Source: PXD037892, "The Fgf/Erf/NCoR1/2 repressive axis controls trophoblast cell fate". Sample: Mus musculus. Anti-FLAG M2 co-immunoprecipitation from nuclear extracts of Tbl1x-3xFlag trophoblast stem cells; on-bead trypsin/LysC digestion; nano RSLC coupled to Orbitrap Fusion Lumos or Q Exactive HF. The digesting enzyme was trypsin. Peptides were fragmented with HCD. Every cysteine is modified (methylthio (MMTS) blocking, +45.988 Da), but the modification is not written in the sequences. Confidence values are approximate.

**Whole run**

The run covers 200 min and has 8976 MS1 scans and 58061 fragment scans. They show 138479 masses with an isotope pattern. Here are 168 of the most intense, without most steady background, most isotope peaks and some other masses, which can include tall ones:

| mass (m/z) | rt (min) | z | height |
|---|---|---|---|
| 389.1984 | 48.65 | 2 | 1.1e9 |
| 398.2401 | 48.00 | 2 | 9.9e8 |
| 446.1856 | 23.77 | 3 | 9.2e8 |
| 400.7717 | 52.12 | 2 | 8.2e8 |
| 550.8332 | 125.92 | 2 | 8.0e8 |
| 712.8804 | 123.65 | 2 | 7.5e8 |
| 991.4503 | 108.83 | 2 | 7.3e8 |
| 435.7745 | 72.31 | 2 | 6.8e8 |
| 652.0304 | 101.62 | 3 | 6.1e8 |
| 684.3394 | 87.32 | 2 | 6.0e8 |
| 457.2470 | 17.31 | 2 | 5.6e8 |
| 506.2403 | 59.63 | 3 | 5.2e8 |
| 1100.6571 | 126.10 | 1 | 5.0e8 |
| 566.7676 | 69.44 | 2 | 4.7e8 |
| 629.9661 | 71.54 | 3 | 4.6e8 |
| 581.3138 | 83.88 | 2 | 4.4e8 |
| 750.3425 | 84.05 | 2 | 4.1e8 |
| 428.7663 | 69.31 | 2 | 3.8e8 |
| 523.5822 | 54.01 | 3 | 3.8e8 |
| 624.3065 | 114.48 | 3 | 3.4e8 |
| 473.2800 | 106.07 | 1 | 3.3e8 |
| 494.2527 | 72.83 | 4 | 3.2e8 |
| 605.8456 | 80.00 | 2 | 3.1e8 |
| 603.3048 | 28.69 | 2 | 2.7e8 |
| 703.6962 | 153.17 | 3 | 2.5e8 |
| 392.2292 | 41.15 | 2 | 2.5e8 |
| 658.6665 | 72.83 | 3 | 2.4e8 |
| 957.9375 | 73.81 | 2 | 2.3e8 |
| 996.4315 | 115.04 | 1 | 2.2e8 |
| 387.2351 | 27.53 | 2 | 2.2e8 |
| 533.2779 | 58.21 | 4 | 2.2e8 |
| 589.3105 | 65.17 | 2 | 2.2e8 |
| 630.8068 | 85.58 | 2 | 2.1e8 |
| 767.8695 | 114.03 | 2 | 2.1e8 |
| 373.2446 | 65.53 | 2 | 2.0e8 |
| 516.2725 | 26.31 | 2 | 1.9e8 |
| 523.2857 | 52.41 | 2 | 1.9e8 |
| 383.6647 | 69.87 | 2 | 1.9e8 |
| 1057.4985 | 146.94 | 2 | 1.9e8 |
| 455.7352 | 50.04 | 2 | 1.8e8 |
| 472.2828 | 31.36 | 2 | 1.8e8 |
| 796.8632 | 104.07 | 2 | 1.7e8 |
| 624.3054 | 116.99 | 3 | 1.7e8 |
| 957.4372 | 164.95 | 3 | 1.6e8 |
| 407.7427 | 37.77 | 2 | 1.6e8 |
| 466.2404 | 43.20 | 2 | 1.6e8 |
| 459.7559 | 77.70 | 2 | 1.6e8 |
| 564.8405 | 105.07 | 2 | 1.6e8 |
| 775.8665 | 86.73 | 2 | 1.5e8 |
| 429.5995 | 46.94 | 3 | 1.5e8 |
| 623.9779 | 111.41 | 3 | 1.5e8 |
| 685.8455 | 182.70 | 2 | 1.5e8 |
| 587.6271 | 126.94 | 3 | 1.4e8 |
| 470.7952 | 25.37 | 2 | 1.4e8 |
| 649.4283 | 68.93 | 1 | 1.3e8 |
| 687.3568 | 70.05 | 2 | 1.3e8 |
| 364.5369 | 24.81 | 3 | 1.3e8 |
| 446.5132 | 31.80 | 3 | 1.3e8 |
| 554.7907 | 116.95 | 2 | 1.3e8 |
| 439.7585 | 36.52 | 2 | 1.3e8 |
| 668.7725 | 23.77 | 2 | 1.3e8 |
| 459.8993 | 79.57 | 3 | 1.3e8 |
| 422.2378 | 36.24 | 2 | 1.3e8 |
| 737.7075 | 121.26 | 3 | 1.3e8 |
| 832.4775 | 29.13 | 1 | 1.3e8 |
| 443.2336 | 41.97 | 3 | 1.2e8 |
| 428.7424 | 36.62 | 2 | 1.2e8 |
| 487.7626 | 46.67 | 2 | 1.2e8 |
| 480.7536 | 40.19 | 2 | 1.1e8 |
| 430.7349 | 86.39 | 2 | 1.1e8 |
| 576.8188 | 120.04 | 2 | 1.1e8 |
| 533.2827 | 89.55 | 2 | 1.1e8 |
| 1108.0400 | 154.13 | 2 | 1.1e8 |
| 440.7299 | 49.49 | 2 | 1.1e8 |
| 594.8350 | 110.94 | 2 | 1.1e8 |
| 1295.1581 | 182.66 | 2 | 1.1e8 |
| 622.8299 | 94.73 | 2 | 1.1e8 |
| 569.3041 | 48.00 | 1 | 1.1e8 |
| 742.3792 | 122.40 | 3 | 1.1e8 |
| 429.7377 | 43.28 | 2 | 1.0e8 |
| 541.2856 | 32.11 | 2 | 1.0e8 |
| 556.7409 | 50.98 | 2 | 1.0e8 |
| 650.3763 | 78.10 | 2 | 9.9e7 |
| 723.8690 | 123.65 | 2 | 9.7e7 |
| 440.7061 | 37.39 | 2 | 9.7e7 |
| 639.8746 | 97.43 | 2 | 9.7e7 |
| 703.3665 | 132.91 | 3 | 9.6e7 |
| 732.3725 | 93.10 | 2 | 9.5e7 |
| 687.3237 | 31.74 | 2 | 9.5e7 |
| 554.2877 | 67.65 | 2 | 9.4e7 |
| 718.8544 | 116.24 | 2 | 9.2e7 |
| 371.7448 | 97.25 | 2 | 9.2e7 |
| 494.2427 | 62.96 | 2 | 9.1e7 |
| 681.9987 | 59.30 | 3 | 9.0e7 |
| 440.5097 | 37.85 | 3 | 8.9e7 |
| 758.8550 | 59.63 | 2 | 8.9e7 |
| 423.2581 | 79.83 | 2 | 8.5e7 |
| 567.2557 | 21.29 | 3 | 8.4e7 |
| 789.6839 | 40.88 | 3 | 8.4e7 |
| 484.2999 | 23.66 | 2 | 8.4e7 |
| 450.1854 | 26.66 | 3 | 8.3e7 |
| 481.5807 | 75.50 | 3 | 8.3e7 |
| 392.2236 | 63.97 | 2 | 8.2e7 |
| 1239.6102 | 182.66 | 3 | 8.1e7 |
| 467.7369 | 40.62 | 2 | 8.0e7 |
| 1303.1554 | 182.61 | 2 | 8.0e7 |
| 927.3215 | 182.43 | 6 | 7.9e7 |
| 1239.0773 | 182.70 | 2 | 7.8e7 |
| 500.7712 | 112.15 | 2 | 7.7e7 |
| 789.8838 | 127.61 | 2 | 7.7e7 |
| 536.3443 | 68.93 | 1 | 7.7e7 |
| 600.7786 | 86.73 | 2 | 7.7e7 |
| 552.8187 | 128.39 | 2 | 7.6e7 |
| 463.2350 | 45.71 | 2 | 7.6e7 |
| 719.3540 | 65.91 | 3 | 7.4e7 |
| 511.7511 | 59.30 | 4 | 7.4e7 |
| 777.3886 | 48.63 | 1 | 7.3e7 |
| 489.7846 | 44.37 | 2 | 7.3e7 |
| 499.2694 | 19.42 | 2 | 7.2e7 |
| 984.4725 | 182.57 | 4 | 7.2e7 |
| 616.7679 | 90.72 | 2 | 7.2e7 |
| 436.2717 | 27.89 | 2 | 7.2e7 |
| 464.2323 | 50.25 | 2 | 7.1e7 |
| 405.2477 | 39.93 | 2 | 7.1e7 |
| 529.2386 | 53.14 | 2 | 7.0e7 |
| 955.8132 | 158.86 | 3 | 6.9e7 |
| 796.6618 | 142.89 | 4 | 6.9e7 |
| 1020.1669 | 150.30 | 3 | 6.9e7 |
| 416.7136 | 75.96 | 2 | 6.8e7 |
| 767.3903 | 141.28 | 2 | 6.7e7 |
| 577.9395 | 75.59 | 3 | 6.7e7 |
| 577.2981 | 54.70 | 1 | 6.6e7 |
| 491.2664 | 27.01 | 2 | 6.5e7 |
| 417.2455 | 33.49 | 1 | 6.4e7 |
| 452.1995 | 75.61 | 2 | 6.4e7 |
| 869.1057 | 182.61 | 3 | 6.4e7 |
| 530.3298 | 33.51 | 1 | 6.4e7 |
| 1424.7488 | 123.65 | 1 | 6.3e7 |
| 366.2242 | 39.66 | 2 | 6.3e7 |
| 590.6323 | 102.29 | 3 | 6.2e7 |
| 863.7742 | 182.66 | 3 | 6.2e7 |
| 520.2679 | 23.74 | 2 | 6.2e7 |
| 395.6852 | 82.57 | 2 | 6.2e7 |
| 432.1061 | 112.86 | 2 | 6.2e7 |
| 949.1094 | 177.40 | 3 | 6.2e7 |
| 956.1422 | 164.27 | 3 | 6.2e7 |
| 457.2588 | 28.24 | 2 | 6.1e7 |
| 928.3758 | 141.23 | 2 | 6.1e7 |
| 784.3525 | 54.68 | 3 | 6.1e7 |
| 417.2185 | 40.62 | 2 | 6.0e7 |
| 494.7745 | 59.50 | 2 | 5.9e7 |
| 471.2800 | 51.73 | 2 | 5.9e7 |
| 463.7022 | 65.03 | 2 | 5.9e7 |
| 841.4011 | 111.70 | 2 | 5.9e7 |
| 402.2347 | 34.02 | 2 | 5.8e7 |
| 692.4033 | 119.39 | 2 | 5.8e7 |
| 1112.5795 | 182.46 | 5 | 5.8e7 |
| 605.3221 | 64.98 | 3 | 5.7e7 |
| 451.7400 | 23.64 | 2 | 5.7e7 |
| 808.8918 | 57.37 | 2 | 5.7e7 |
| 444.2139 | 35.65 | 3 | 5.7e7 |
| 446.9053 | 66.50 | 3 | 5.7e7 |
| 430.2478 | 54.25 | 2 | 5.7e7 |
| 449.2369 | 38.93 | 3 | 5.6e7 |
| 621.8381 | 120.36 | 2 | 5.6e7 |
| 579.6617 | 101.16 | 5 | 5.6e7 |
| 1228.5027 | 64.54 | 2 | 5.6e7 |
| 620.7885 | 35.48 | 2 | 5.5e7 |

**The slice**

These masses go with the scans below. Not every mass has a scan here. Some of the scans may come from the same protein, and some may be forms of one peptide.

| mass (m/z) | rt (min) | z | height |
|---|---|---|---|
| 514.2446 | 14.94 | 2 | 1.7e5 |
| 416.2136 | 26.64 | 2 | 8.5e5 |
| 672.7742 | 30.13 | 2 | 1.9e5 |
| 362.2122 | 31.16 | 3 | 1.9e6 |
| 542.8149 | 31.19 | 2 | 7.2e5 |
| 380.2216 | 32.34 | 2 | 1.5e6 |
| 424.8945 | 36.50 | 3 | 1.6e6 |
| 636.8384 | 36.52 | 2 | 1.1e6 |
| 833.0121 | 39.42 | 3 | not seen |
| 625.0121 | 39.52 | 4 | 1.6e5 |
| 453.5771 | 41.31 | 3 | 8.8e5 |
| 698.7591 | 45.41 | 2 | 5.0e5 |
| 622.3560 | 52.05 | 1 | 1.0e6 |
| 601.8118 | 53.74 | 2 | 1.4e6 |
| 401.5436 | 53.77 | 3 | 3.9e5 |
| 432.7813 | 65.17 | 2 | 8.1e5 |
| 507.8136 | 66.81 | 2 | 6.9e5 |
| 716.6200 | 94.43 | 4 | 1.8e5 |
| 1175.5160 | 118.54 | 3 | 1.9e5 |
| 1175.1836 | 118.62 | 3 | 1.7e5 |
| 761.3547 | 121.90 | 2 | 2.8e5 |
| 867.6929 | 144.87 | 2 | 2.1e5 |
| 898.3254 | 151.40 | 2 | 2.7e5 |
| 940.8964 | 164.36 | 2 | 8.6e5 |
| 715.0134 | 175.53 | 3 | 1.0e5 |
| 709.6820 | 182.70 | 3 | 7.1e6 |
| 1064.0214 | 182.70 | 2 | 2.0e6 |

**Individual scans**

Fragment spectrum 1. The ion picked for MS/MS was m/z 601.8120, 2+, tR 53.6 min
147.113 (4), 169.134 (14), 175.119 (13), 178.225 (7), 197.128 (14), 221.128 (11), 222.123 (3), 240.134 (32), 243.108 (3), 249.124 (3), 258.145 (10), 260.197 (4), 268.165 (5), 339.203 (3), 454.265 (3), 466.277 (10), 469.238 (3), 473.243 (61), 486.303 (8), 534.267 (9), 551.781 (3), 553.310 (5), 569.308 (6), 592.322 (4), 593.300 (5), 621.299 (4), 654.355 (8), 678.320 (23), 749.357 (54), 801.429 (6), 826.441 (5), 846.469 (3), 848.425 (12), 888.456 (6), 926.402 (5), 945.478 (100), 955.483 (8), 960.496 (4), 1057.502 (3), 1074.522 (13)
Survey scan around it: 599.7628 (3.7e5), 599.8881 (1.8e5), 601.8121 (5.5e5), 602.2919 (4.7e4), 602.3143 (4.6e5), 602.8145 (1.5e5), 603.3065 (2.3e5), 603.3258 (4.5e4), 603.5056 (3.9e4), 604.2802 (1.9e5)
Ion assignments: 945.48: y9; 473.24: y9 2+; 749.36: y7; 240.13: b2-H2O; 678.32: y6; 197.13: internal PV; 169.13: internal PV-CO; 175.12: y1; 1074.52: y10; 848.43: y8; 258.15: b2; 534.27: y4; 268.17: internal PVA; 593.30: parent-NH3 2+; 621.30: y5; 454.27: b4; 1057.50: y10-NH3
Top candidate: KEPVAGSPFDR (0.99)
Source protein: Hypermethylated in cancer 2 protein (Hic2, Q9JLZ6)

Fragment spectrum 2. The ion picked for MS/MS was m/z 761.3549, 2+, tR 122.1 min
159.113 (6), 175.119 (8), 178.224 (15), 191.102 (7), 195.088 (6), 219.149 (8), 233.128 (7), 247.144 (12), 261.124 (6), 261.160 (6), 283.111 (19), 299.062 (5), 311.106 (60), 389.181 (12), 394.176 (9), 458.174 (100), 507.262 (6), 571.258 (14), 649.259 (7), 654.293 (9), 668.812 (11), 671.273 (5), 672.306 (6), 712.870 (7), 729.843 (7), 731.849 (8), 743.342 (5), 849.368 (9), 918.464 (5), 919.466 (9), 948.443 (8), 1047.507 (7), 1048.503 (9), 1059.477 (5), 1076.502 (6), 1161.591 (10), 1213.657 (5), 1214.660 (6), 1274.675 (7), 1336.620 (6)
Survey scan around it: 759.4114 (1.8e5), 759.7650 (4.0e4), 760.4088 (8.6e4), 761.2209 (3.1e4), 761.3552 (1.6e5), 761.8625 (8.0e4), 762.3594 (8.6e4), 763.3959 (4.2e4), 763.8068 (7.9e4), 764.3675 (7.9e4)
Ion assignments: none made
Top candidate: no confident match

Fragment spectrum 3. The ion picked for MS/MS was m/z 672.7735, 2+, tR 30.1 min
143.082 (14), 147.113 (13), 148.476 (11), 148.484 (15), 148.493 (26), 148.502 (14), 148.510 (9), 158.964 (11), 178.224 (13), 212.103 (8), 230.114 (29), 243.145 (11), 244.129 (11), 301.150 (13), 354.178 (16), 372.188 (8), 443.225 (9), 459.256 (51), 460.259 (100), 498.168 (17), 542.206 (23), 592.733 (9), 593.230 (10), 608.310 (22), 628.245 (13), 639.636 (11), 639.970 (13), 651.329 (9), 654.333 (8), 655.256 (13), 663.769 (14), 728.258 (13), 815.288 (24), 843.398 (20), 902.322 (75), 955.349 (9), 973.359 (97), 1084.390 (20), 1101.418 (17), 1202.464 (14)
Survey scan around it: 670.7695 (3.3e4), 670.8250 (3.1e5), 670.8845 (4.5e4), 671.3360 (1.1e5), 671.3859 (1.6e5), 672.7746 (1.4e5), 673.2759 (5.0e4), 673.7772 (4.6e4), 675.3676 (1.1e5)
Ion assignments: 973.36: y9; 902.32: y8; 230.11: internal TQ; 815.29: y7; 542.21: y10-H2O 2+; 1084.39: y10-NH3; 1101.42: y10; 498.17: y4; 354.18: b4-H2O; 143.08: b2; 1202.46: y11; 663.77: parent-H2O 2+; 728.26: y6; 147.11: y1; 301.15: internal ATQ; 628.25: y12-H2O 2+; 244.13: b3; 593.23: y11-H2O 2+ 13C; 955.35: y9-H2O; 443.23: b5; 592.73: y11-H2O 2+; 372.19: b4; 212.10: internal TQ-H2O
Top candidate: AATQASSTESCDK (0.99)
Source protein: Lamina-associated polypeptide 2, isoforms alpha/zeta (Tmpo, Q61033)

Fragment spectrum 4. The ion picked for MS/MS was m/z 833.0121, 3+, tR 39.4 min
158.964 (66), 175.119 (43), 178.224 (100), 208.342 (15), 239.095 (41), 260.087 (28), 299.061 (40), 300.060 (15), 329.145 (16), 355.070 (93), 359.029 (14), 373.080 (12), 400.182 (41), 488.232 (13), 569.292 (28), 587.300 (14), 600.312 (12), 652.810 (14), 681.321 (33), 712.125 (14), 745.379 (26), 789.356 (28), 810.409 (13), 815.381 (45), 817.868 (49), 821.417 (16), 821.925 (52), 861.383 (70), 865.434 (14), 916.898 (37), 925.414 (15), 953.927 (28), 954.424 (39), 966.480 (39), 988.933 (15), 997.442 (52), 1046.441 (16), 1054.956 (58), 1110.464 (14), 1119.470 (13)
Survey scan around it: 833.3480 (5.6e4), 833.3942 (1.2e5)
Ion assignments: 861.38: y17 2+; 1054.96: y21 2+; 997.44: y20 2+; 817.87: y16 2+; 175.12: y1; 954.42: y19 2+ 13C; 966.48: y8; 916.90: y18-NH3 2+; 681.32: y13 2+; 789.36: y15 2+; 260.09: b3; 953.93: y19 2+; 1046.44: y21-NH3 2+; 988.93: y20-NH3 2+; 925.41: y18 2+; 652.81: y12 2+; 865.43: y7; 1110.46: y22-H2O 2+; 1119.47: y22 2+; 600.31: y4
Top candidate: DGSEDSGQSGSEGGSGHTGAHYVYR (0.99)
Source protein: Hypermethylated in cancer 2 protein (Hic2, Q9JLZ6)

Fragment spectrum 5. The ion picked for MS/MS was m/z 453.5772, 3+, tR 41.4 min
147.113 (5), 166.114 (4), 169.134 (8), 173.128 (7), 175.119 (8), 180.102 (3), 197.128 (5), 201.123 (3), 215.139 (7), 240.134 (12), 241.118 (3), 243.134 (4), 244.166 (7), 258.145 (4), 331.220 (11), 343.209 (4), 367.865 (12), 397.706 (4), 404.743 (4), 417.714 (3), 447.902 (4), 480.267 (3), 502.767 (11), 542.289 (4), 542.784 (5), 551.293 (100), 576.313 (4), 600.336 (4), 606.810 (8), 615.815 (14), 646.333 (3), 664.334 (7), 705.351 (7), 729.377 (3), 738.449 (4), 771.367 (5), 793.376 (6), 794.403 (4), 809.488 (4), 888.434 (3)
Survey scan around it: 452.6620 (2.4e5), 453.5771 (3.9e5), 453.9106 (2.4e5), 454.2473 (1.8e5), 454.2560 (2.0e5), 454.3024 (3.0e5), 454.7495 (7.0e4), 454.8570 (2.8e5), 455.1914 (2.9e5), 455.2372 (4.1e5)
Against scan 1, this peptide measures about 156.10 Da heavier. Recurring here: scan 1's b2 and y1. Moved by the same mass, divided by the ion's charge: that scan's y9 2+ to 551.29 (y10 2+ here).
Ion assignments: 551.29: y10 2+; 615.82: y11 2+; 240.13: b2-H2O; 367.87: y10 3+; 502.77: y9 2+; 331.22: y2; 175.12: y1; 169.13: internal PV-CO; 606.81: y11-H2O 2+; 197.13: internal PV; 542.78: y10-NH3 2+; 258.15: b2; 447.90: parent-NH3 3+; 166.11: y2 2+; 542.29: y10-H2O 2+; 888.43: y8-NH3; 417.71: y7 2+; 241.12: b2-NH3
Top candidate: KEPVAGSPFDRR (0.99)
Source protein: Hypermethylated in cancer 2 protein (Hic2, Q9JLZ6)

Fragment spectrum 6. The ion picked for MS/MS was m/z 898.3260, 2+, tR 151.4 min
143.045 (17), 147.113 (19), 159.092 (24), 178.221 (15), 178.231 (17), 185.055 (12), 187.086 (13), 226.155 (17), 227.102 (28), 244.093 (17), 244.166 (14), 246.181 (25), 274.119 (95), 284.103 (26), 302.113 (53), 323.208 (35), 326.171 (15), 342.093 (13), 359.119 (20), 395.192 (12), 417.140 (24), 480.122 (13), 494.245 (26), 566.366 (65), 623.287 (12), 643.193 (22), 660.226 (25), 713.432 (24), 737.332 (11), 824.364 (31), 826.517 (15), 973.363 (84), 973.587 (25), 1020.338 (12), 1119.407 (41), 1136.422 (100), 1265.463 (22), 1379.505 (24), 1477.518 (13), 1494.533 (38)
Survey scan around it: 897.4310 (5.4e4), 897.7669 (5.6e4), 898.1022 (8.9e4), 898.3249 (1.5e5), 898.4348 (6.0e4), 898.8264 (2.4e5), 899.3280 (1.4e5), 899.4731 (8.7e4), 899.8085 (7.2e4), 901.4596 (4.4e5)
Ion assignments: 1136.42: y9; 274.12: a2; 973.36: y8; 302.11: b2; 1119.41: y9-NH3; 1494.53: y12; 824.36: y7; 494.25: y4; 284.10: b2-H2O; 246.18: y2; 660.23: b5; 1379.51: y11; 159.09: W immonium; 417.14: b3; 643.19: b5-NH3; 1265.46: y10; 359.12: internal DNE; 147.11: y1; 244.09: internal NE; 1477.52: y12-NH3; 480.12: internal CSNE; 623.29: y5; 737.33: y6
Top candidate: DWDNEYCSNECVVK (0.99)
Source protein: TOX high mobility group box family member 4 (Tox4, Q8BU11)

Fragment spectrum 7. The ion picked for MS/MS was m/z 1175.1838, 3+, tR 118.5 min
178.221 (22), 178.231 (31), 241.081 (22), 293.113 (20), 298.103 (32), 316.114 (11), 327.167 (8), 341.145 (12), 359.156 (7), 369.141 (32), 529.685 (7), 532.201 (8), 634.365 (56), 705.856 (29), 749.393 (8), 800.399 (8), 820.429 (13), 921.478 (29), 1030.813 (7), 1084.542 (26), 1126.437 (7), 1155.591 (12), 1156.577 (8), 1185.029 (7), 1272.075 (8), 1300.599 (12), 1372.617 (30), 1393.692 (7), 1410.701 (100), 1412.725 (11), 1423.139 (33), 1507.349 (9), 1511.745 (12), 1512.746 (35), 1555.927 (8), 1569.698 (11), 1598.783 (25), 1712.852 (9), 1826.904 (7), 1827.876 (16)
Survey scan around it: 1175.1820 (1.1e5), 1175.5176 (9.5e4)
Ion assignments: 1410.70: y13; 634.37: y5; 1512.75: y14 13C; 369.14: b4-H2O; 298.10: b3-H2O; 921.48: y8; 705.86: y13 2+; 1084.54: y9; 1598.78: y15; 241.08: b2-H2O; 293.11: internal YE; 820.43: y7; 1511.75: y14; 1155.59: y10; 316.11: b3; 327.17: internal PSAA; 749.39: y6; 532.20: b5-H2O; 1393.69: y13-NH3; 1826.90: y17
Top candidate: EEGAYETGSGGAEEEAEDLSTPSAAYTADSRPFK with an M+1 precursor (0.90)
Source protein: Hypermethylated in cancer 2 protein (Hic2, Q9JLZ6)

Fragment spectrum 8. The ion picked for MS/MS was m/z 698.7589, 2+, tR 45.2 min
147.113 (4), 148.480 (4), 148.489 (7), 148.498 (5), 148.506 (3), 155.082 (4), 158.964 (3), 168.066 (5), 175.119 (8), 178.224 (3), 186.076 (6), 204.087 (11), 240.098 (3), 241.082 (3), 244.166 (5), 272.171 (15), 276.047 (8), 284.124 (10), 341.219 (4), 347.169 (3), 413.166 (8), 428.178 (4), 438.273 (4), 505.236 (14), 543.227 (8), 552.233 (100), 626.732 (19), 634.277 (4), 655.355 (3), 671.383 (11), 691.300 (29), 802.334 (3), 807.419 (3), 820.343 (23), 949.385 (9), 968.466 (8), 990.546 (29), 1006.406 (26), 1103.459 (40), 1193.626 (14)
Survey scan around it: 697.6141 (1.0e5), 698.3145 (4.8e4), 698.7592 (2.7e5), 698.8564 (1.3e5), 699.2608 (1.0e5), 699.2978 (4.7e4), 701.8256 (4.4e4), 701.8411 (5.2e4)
Ion assignments: 552.23: y11 2+; 1103.46: y11; 691.30: y7; 1006.41: y10; 820.34: y8; 626.73: y12 2+; 505.24: y5; 284.12: internal PGE; 949.39: y9; 543.23: y11-H2O 2+; 175.12: y1; 276.05: b3-H2O; 413.17: internal PGEE; 155.08: internal PG; 634.28: y6; 347.17: y3; 802.33: y8-H2O
Top candidate: GSCPGEEGEGTGDR (0.99)
Source protein: Hypermethylated in cancer 2 protein (Hic2, Q9JLZ6)

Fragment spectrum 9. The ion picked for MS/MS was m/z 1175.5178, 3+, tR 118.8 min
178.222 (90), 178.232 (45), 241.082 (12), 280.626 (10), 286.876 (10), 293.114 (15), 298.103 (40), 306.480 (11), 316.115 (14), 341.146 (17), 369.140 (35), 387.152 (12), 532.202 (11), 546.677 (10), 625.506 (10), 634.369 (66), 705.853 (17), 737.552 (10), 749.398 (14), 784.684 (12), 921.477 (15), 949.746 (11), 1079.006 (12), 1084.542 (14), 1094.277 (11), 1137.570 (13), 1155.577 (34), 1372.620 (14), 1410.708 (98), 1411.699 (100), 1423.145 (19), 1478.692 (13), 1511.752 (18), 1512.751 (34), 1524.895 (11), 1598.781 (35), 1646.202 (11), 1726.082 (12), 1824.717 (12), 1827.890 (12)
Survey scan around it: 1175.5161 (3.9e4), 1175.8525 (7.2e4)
Ion assignments: 1411.70: y13 13C; 1410.71: y13; 634.37: y5; 298.10: b3-H2O; 1598.78: y15; 369.14: b4-H2O; 1155.58: y10; 1512.75: y14 13C; 1511.75: y14; 705.85: y13 2+; 921.48: y8; 293.11: internal YE; 749.40: y6; 1084.54: y9; 316.12: b3; 1137.57: y10-H2O; 387.15: b4; 241.08: b2-H2O; 532.20: b5-H2O
Top candidate: EEGAYETGSGGAEEEAEDLSTPSAAYTADSRPFK with an M+2 precursor (0.90)
Source protein: Hypermethylated in cancer 2 protein (Hic2, Q9JLZ6)

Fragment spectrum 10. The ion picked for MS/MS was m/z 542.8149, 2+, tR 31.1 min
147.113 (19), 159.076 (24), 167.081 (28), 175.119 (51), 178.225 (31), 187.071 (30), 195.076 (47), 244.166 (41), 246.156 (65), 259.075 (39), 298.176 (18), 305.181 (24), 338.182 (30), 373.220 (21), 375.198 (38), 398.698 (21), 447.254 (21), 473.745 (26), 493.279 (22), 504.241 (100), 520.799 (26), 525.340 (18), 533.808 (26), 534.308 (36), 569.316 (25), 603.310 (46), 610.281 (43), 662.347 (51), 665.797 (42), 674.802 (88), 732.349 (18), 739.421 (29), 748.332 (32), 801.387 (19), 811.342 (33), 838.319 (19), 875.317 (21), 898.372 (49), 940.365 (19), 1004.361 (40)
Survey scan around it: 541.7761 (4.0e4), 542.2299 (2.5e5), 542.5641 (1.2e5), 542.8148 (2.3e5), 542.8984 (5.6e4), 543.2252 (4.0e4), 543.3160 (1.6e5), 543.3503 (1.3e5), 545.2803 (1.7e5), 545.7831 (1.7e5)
Ion assignments: 175.12: y1; 534.31: parent-NH3 2+; 739.42: y7-NH3; 533.81: parent-H2O 2+; 569.32: y5-NH3; 493.28: y10 2+; 447.25: b10-NH3 2+; 373.22: y3
Top candidate: VGTAGIGRPTR (0.90)
Source protein: Hypermethylated in cancer 2 protein (Hic2, Q9JLZ6)
Apparently also in the isolation window: EM(ox)ESRDEEVEEAR, 3+, precursor 542.23. Ions: 246.16: y2; 375.20: y3; 504.24: y4; 603.31: y5; 732.35: y6

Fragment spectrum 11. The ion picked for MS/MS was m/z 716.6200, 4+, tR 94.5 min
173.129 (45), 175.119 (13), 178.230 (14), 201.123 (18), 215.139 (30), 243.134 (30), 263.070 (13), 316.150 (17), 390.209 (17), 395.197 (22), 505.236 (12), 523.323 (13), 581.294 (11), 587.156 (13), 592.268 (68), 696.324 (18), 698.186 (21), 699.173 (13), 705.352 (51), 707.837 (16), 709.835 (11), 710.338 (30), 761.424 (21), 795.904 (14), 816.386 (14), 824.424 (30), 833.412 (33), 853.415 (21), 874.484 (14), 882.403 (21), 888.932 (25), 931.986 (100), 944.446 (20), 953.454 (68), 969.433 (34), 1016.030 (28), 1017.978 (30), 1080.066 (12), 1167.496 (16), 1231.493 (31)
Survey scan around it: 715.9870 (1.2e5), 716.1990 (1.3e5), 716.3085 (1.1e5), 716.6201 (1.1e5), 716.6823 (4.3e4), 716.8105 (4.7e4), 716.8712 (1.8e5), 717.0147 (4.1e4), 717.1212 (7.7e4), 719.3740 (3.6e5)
Ion assignments: 931.99: b18 2+; 592.27: y5; 705.35: y6; 833.41: y7; 1016.03: b20 2+; 761.42: b15 2+; 390.21: y3; 316.15: internal LSD; 816.39: y7-NH3; 175.12: y1; 523.32: b5; 505.24: y4; 1080.07: b21 2+
Top candidate: KSPPLPPTTPGPHLTPEDPAQLSDSQR (0.90)
Source protein: Hypermethylated in cancer 2 protein (Hic2, Q9JLZ6)

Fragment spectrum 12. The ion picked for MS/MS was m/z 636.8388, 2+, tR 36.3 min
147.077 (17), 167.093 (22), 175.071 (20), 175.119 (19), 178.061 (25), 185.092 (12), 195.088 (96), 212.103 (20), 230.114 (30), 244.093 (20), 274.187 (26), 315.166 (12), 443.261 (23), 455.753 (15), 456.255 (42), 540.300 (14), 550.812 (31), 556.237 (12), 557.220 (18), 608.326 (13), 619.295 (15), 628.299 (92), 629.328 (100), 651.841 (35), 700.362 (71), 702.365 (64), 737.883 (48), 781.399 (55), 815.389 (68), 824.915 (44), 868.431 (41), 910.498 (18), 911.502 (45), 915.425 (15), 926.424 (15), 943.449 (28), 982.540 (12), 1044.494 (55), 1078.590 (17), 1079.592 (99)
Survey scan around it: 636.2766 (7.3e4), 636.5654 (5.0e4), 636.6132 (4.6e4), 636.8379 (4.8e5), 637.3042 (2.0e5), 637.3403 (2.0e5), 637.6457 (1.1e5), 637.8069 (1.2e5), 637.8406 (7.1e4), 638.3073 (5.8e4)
Ion assignments: 195.09: b2; 443.26: y4; 167.09: a2; 910.50: y8; 1078.59: y10; 455.75: y8 2+; 608.33: y11 2+
Top candidate: GHPAPQELPQAK (0.90)
Source protein: Hypermethylated in cancer 2 protein (Hic2, Q9JLZ6)

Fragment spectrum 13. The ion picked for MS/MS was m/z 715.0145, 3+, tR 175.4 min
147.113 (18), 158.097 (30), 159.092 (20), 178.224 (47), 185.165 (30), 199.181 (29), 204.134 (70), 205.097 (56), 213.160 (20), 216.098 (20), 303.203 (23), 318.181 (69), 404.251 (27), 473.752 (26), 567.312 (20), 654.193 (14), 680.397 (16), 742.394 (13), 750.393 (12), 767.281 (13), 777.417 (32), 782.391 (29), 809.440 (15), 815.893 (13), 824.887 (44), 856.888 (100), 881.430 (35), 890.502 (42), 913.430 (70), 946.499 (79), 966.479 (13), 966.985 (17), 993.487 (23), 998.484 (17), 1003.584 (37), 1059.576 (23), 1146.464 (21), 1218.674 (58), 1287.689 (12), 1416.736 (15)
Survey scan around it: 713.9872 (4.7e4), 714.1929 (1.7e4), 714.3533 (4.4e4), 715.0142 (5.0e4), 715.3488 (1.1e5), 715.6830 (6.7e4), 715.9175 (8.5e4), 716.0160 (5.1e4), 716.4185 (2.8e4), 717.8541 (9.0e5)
Ion assignments: 856.89: y14 2+; 946.50: y8; 913.43: y15 2+; 204.13: y2; 318.18: b3; 205.10: b2; 824.89: y14-CH4SO 2+; 881.43: y15-CH4SO 2+; 782.39: y13 2+; 404.25: y4; 473.75: y8 2+; 303.20: y3; 1059.58: y9; 567.31: y5; 147.11: y1; 966.99: y17-CH4SO 2+ 13C; 998.48: y17 2+; 680.40: y6; 1416.74: y12; 809.44: y7; 966.48: y17-CH4SO 2+; 1287.69: y11; 750.39: y13-CH4SO 2+
Top candidate: FGIICM(ox)EDLIHEIYTVGK (0.99)
Source protein: Large ribosomal subunit protein uL30 (Rpl7, P14148)

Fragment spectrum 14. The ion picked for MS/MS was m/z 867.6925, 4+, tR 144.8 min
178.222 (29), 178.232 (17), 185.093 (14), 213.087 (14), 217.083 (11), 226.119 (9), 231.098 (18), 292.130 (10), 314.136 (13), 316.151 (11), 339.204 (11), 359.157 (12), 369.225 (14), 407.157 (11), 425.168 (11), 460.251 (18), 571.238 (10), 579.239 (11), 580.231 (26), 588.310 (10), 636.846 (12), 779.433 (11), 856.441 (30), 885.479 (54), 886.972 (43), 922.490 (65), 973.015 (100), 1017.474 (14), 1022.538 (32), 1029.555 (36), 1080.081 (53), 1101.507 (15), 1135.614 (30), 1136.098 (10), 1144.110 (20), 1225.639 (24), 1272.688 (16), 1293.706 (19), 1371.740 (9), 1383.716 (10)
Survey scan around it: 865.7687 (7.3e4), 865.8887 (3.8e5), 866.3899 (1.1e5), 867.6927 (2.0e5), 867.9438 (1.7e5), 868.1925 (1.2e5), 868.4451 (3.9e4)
Ion assignments: 973.02: y18 2+; 922.49: y17 2+; 885.48: y8; 1080.08: y20 2+; 886.97: y16 2+; 1029.56: y19 2+; 1022.54: y9; 1135.61: y10; 1225.64: y22 2+; 1144.11: y21 2+; 460.25: y4; 231.10: b2; 1272.69: y11; 185.09: internal PS; 1017.47: b9; 213.09: b2-H2O; 314.14: b3-H2O; 359.16: internal TEQ; 636.85: y11 2+; 316.15: internal SEV; 779.43: y14 2+; 217.08: internal SE; 588.31: y5; 292.13: internal YQ; 571.24: b5-H2O; 226.12: internal QP; 1371.74: y12
Top candidate: ETTEQLSEVYQTLTASQSVVHLHPTVQPSTR with an M+1 precursor (0.99)
Source protein: Centromere-associated protein E (Cenpe, Q6RT24)

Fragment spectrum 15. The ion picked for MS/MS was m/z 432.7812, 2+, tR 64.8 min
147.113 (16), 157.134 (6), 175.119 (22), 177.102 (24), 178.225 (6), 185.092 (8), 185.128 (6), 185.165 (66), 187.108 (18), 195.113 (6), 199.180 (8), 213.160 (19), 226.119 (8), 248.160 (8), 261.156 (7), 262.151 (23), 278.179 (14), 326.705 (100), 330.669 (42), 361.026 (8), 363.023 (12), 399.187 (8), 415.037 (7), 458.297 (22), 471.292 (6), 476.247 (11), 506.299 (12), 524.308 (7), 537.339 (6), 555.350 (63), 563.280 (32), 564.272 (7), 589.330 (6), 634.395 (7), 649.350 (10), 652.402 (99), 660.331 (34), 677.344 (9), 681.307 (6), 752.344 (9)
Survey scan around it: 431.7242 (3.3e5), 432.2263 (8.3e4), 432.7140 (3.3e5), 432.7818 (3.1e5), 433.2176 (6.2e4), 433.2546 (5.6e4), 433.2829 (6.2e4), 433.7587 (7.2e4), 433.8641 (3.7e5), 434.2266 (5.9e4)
Ion assignments: 326.71: y6 2+; 652.40: y6; 185.17: a2; 555.35: y5; 458.30: y4; 213.16: b2; 147.11: y1; 278.18: y5 2+; 506.30: internal PPPTL; 634.40: y6-H2O; 195.11: internal PP; 537.34: y5-H2O
Top candidate: IVPPPTLK (0.98)
Source protein: TOX high mobility group box family member 4 (Tox4, Q8BU11)

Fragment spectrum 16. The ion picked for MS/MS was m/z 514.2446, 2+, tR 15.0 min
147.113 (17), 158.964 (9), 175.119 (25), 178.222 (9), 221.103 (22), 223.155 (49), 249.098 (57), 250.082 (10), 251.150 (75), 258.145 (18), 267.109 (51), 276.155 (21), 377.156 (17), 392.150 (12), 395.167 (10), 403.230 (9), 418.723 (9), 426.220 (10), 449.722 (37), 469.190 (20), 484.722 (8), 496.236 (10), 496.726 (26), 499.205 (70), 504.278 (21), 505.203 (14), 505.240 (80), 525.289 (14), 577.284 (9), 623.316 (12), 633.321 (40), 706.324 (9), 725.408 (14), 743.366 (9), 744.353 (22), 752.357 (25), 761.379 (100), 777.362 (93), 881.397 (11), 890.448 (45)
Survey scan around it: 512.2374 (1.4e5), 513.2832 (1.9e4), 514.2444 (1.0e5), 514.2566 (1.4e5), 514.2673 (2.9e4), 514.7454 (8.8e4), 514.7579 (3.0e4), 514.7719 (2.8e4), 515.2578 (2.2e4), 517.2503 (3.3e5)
Ion assignments: 761.38: y6; 505.24: parent-H2O 2+; 249.10: b2-H2O; 267.11: b2; 633.32: y5; 449.72: y7 2+; 175.12: y1; 744.35: y6-NH3; 504.28: y4; 377.16: b3-H2O; 395.17: b3; 743.37: y6-H2O; 403.23: y3
Top candidate: EHQETIDR (0.99)
Source protein: Centromere-associated protein E (Cenpe, Q6RT24)
Apparently also in the isolation window: HLAETAEEK, 2+, precursor 514.26. Ions: 147.11: y1; 251.15: b2; 276.16: y2; 577.28: y5; 623.32: b6; 706.32: y6; 752.36: b7; 777.36: y7; 881.40: b8; 890.45: y8

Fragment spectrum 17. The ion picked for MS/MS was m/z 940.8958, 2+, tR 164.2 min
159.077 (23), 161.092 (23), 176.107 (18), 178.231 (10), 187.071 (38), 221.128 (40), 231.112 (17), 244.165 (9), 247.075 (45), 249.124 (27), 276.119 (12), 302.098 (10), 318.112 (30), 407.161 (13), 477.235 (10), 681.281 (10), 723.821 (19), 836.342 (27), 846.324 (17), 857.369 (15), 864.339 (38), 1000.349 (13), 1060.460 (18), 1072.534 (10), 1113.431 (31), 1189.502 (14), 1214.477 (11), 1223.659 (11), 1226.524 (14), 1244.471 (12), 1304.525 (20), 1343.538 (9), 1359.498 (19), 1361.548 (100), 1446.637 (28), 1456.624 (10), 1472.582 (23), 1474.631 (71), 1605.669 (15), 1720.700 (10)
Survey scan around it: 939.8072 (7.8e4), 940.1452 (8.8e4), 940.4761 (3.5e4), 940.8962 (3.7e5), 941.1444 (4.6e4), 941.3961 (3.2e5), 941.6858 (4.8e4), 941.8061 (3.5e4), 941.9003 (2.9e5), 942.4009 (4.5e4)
Ion assignments: 1361.55: b12; 1474.63: b13; 247.08: internal MD; 221.13: a2; 864.34: b7; 187.07: internal DA; 318.11: internal MDA; 1446.64: a13; 249.12: b2; 836.34: a7; 161.09: y2; 159.08: internal DA-CO; 1304.53: b11; 1060.46: b9; 231.11: b2-H2O; 846.32: b7-H2O; 1605.67: b14; 1189.50: b10; 407.16: y4; 276.12: y3; 681.28: b12 2+; 302.10: internal EDG; 1456.62: b13-H2O; 477.24: b4; 1720.70: b15; 1343.54: b12-H2O
Top candidate: FTLDCTHPVEDGIMDAA (0.99)
Source protein: Large ribosomal subunit protein eL22 (Rpl22, P67984)

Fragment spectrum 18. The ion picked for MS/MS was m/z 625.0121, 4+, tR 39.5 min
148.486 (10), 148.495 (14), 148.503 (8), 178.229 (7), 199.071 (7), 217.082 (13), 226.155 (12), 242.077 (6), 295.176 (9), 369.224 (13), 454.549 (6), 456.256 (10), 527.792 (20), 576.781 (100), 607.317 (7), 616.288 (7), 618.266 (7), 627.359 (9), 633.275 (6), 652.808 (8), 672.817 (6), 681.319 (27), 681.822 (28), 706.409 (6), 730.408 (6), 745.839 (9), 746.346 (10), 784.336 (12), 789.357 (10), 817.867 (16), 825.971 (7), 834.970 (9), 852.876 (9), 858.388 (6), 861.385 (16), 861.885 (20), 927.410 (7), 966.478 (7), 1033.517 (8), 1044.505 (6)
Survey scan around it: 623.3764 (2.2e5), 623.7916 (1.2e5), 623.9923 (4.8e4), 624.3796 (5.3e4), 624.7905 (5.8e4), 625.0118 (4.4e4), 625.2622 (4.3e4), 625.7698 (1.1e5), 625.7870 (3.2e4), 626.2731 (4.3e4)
The same neutral mass as scan 4, in a different charge state and at about the same time. The peaks in common include scan 4's y8, y12 2+, y13 2+, y15 2+, y16 2+ and y17 2+.
Ion assignments: 681.82: y13 2+ 13C; 681.32: y13 2+; 861.89: y17 2+ 13C; 861.39: y17 2+; 817.87: y16 2+; 789.36: y15 2+; 746.35: y14 2+ 13C; 745.84: y14 2+; 852.88: y17-NH3 2+; 652.81: y12 2+; 966.48: y8; 242.08: b3-H2O; 454.55: y13 3+
Top candidate: DGSEDSGQSGSEGGSGHTGAHYVYR (0.90)
Source protein: Hypermethylated in cancer 2 protein (Hic2, Q9JLZ6)

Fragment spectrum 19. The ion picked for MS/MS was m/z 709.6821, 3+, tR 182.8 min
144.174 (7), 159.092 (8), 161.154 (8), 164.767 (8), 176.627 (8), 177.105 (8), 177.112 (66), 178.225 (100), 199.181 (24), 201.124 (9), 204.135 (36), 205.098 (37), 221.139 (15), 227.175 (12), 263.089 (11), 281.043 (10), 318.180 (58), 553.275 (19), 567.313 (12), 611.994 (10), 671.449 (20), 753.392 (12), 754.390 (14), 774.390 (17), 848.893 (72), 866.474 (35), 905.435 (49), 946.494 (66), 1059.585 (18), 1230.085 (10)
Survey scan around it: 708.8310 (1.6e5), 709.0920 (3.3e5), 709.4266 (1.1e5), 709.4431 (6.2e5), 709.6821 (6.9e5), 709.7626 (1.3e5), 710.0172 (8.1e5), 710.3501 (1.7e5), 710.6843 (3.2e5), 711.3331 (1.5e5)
Relative to scan 13, the neutral mass is about 16.00 Da lighter. The peaks in common include scan 13's b2, b3, y2, y5, y8 and y9. Shifted by that mass, divided by the ion's charge: scan 13's y13 2+ to 774.39, y14 2+ to 848.89, y15 2+ to 905.44.
Ion assignments: 848.89: y14 2+; 946.49: y8; 318.18: b3; 905.44: y15 2+; 205.10: b2; 204.14: y2; 199.18: internal II-CO; 1059.59: y9; 774.39: y13 2+; 567.31: y5; 227.18: internal II; 263.09: internal IC; 281.04: internal CM; 201.12: internal TV; 177.11: a2
Top candidate: FGIICMEDLIHEIYTVGK (0.90)
Source protein: Large ribosomal subunit protein uL30 (Rpl7, P14148)

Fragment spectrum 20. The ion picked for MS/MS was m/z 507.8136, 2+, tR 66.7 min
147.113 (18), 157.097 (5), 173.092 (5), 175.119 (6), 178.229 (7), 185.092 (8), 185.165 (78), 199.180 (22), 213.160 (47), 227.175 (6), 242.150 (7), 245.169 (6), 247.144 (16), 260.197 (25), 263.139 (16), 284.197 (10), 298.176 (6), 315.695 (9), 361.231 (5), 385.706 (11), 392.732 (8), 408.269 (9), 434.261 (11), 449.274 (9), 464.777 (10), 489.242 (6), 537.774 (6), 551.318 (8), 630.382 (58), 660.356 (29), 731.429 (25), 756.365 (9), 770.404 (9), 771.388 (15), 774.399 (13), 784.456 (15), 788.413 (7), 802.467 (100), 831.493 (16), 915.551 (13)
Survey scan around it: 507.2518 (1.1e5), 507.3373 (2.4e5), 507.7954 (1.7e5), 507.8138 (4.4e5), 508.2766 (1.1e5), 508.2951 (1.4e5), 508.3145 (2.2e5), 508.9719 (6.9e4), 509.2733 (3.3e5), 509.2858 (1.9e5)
Ion assignments: 802.47: y8; 185.17: a2; 630.38: y6; 213.16: b2; 731.43: y7; 147.11: y1; 784.46: y8-H2O; 915.55: y9; 434.26: y4; 284.20: b3; 315.70: y6 2+; 449.27: y9-H2O 2+; 392.73: y8-H2O 2+; 298.18: internal TPV; 173.09: internal AT
Top candidate: VLATPVTVSK (0.99)
Source protein: Zinc finger protein 512B (Zfp512b, B7ZCR6)

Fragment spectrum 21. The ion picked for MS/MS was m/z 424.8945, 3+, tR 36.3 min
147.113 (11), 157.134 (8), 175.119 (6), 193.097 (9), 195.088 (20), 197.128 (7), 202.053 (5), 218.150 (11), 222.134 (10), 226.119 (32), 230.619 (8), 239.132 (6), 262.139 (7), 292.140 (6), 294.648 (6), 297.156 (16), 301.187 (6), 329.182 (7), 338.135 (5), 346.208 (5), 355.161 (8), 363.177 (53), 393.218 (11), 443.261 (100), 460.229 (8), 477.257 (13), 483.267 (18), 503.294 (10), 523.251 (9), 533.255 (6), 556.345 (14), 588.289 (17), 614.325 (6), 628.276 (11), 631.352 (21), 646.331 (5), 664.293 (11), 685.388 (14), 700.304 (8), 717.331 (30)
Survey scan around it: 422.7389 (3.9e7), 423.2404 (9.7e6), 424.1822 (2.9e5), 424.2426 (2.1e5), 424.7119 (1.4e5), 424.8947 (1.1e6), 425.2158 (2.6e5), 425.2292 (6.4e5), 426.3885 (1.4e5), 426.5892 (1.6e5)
Ion assignments: 443.26: y4; 363.18: b4; 226.12: internal PQ; 717.33: b7; 195.09: b2; 588.29: b6; 297.16: internal APQ; 556.35: y5; 685.39: y6; 218.15: y2; 147.11: y1; 222.13: y4 2+; 523.25: internal PAPQE; 460.23: b5; 355.16: internal PQE; 230.62: b5 2+; 700.30: b7-NH3; 329.18: y3-NH3; 292.14: b3; 294.65: b6 2+; 346.21: y3
Top candidate: GHPAPQELPQAK (0.99)
Source protein: Hypermethylated in cancer 2 protein (Hic2, Q9JLZ6)

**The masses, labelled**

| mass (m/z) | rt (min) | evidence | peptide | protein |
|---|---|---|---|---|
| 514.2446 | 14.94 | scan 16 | EHQETIDR | Cenpe |
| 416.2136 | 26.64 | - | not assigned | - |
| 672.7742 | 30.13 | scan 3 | AATQASSTESCDK | Tmpo |
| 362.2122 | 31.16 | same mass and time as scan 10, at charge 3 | VGTAGIGRPTR | Hic2 |
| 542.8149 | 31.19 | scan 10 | VGTAGIGRPTR | Hic2 |
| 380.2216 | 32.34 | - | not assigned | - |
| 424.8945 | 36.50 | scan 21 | GHPAPQELPQAK | Hic2 |
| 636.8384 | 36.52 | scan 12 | GHPAPQELPQAK | Hic2 |
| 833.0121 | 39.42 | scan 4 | DGSEDSGQSGSEGGSGHTGAHYVYR | Hic2 |
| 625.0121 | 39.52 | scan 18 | DGSEDSGQSGSEGGSGHTGAHYVYR | Hic2 |
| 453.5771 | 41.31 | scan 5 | KEPVAGSPFDRR | Hic2 |
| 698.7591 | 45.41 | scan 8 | GSCPGEEGEGTGDR | Hic2 |
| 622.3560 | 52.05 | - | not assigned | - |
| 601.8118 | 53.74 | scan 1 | KEPVAGSPFDR | Hic2 |
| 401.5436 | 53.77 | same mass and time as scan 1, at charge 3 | KEPVAGSPFDR | Hic2 |
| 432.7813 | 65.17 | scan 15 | IVPPPTLK | Tox4 |
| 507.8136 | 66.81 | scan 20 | VLATPVTVSK | Zfp512b |
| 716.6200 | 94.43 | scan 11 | KSPPLPPTTPGPHLTPEDPAQLSDSQR | Hic2 |
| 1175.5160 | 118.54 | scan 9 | EEGAYETGSGGAEEEAEDLSTPSAAYTADSRPFK with an M+2 precursor | Hic2 |
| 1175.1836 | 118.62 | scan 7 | EEGAYETGSGGAEEEAEDLSTPSAAYTADSRPFK with an M+1 precursor | Hic2 |
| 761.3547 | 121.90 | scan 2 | not assigned | - |
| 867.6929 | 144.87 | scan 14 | ETTEQLSEVYQTLTASQSVVHLHPTVQPSTR with an M+1 precursor | Cenpe |
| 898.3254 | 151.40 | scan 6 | DWDNEYCSNECVVK | Tox4 |
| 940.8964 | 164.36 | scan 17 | FTLDCTHPVEDGIMDAA | Rpl22 |
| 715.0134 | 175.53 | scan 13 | FGIICM(ox)EDLIHEIYTVGK | Rpl7 |
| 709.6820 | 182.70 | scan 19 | FGIICMEDLIHEIYTVGK | Rpl7 |
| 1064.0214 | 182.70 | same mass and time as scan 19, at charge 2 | FGIICMEDLIHEIYTVGK | Rpl7 |

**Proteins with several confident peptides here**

- Scans 1, 4, 5, 7, 8, 9, 10, 11, 12, 18 and 21: 8 peptides of Hypermethylated in cancer 2 protein (Hic2, Q9JLZ6). These scans cover residues 151-161, 184-195, 251-277, 343-354, 360-373, 408-432 and 477-510 of its 619 residues.
- Scans 6 and 15: 2 peptides of TOX high mobility group box family member 4 (Tox4, Q8BU11). These scans cover residues 493-500 and 584-597 of its 619 residues.
- Scans 14 and 16: 2 peptides of Centromere-associated protein E (Cenpe, Q6RT24). These scans cover residues 1780-1787 and 2172-2202 of its 2474 residues.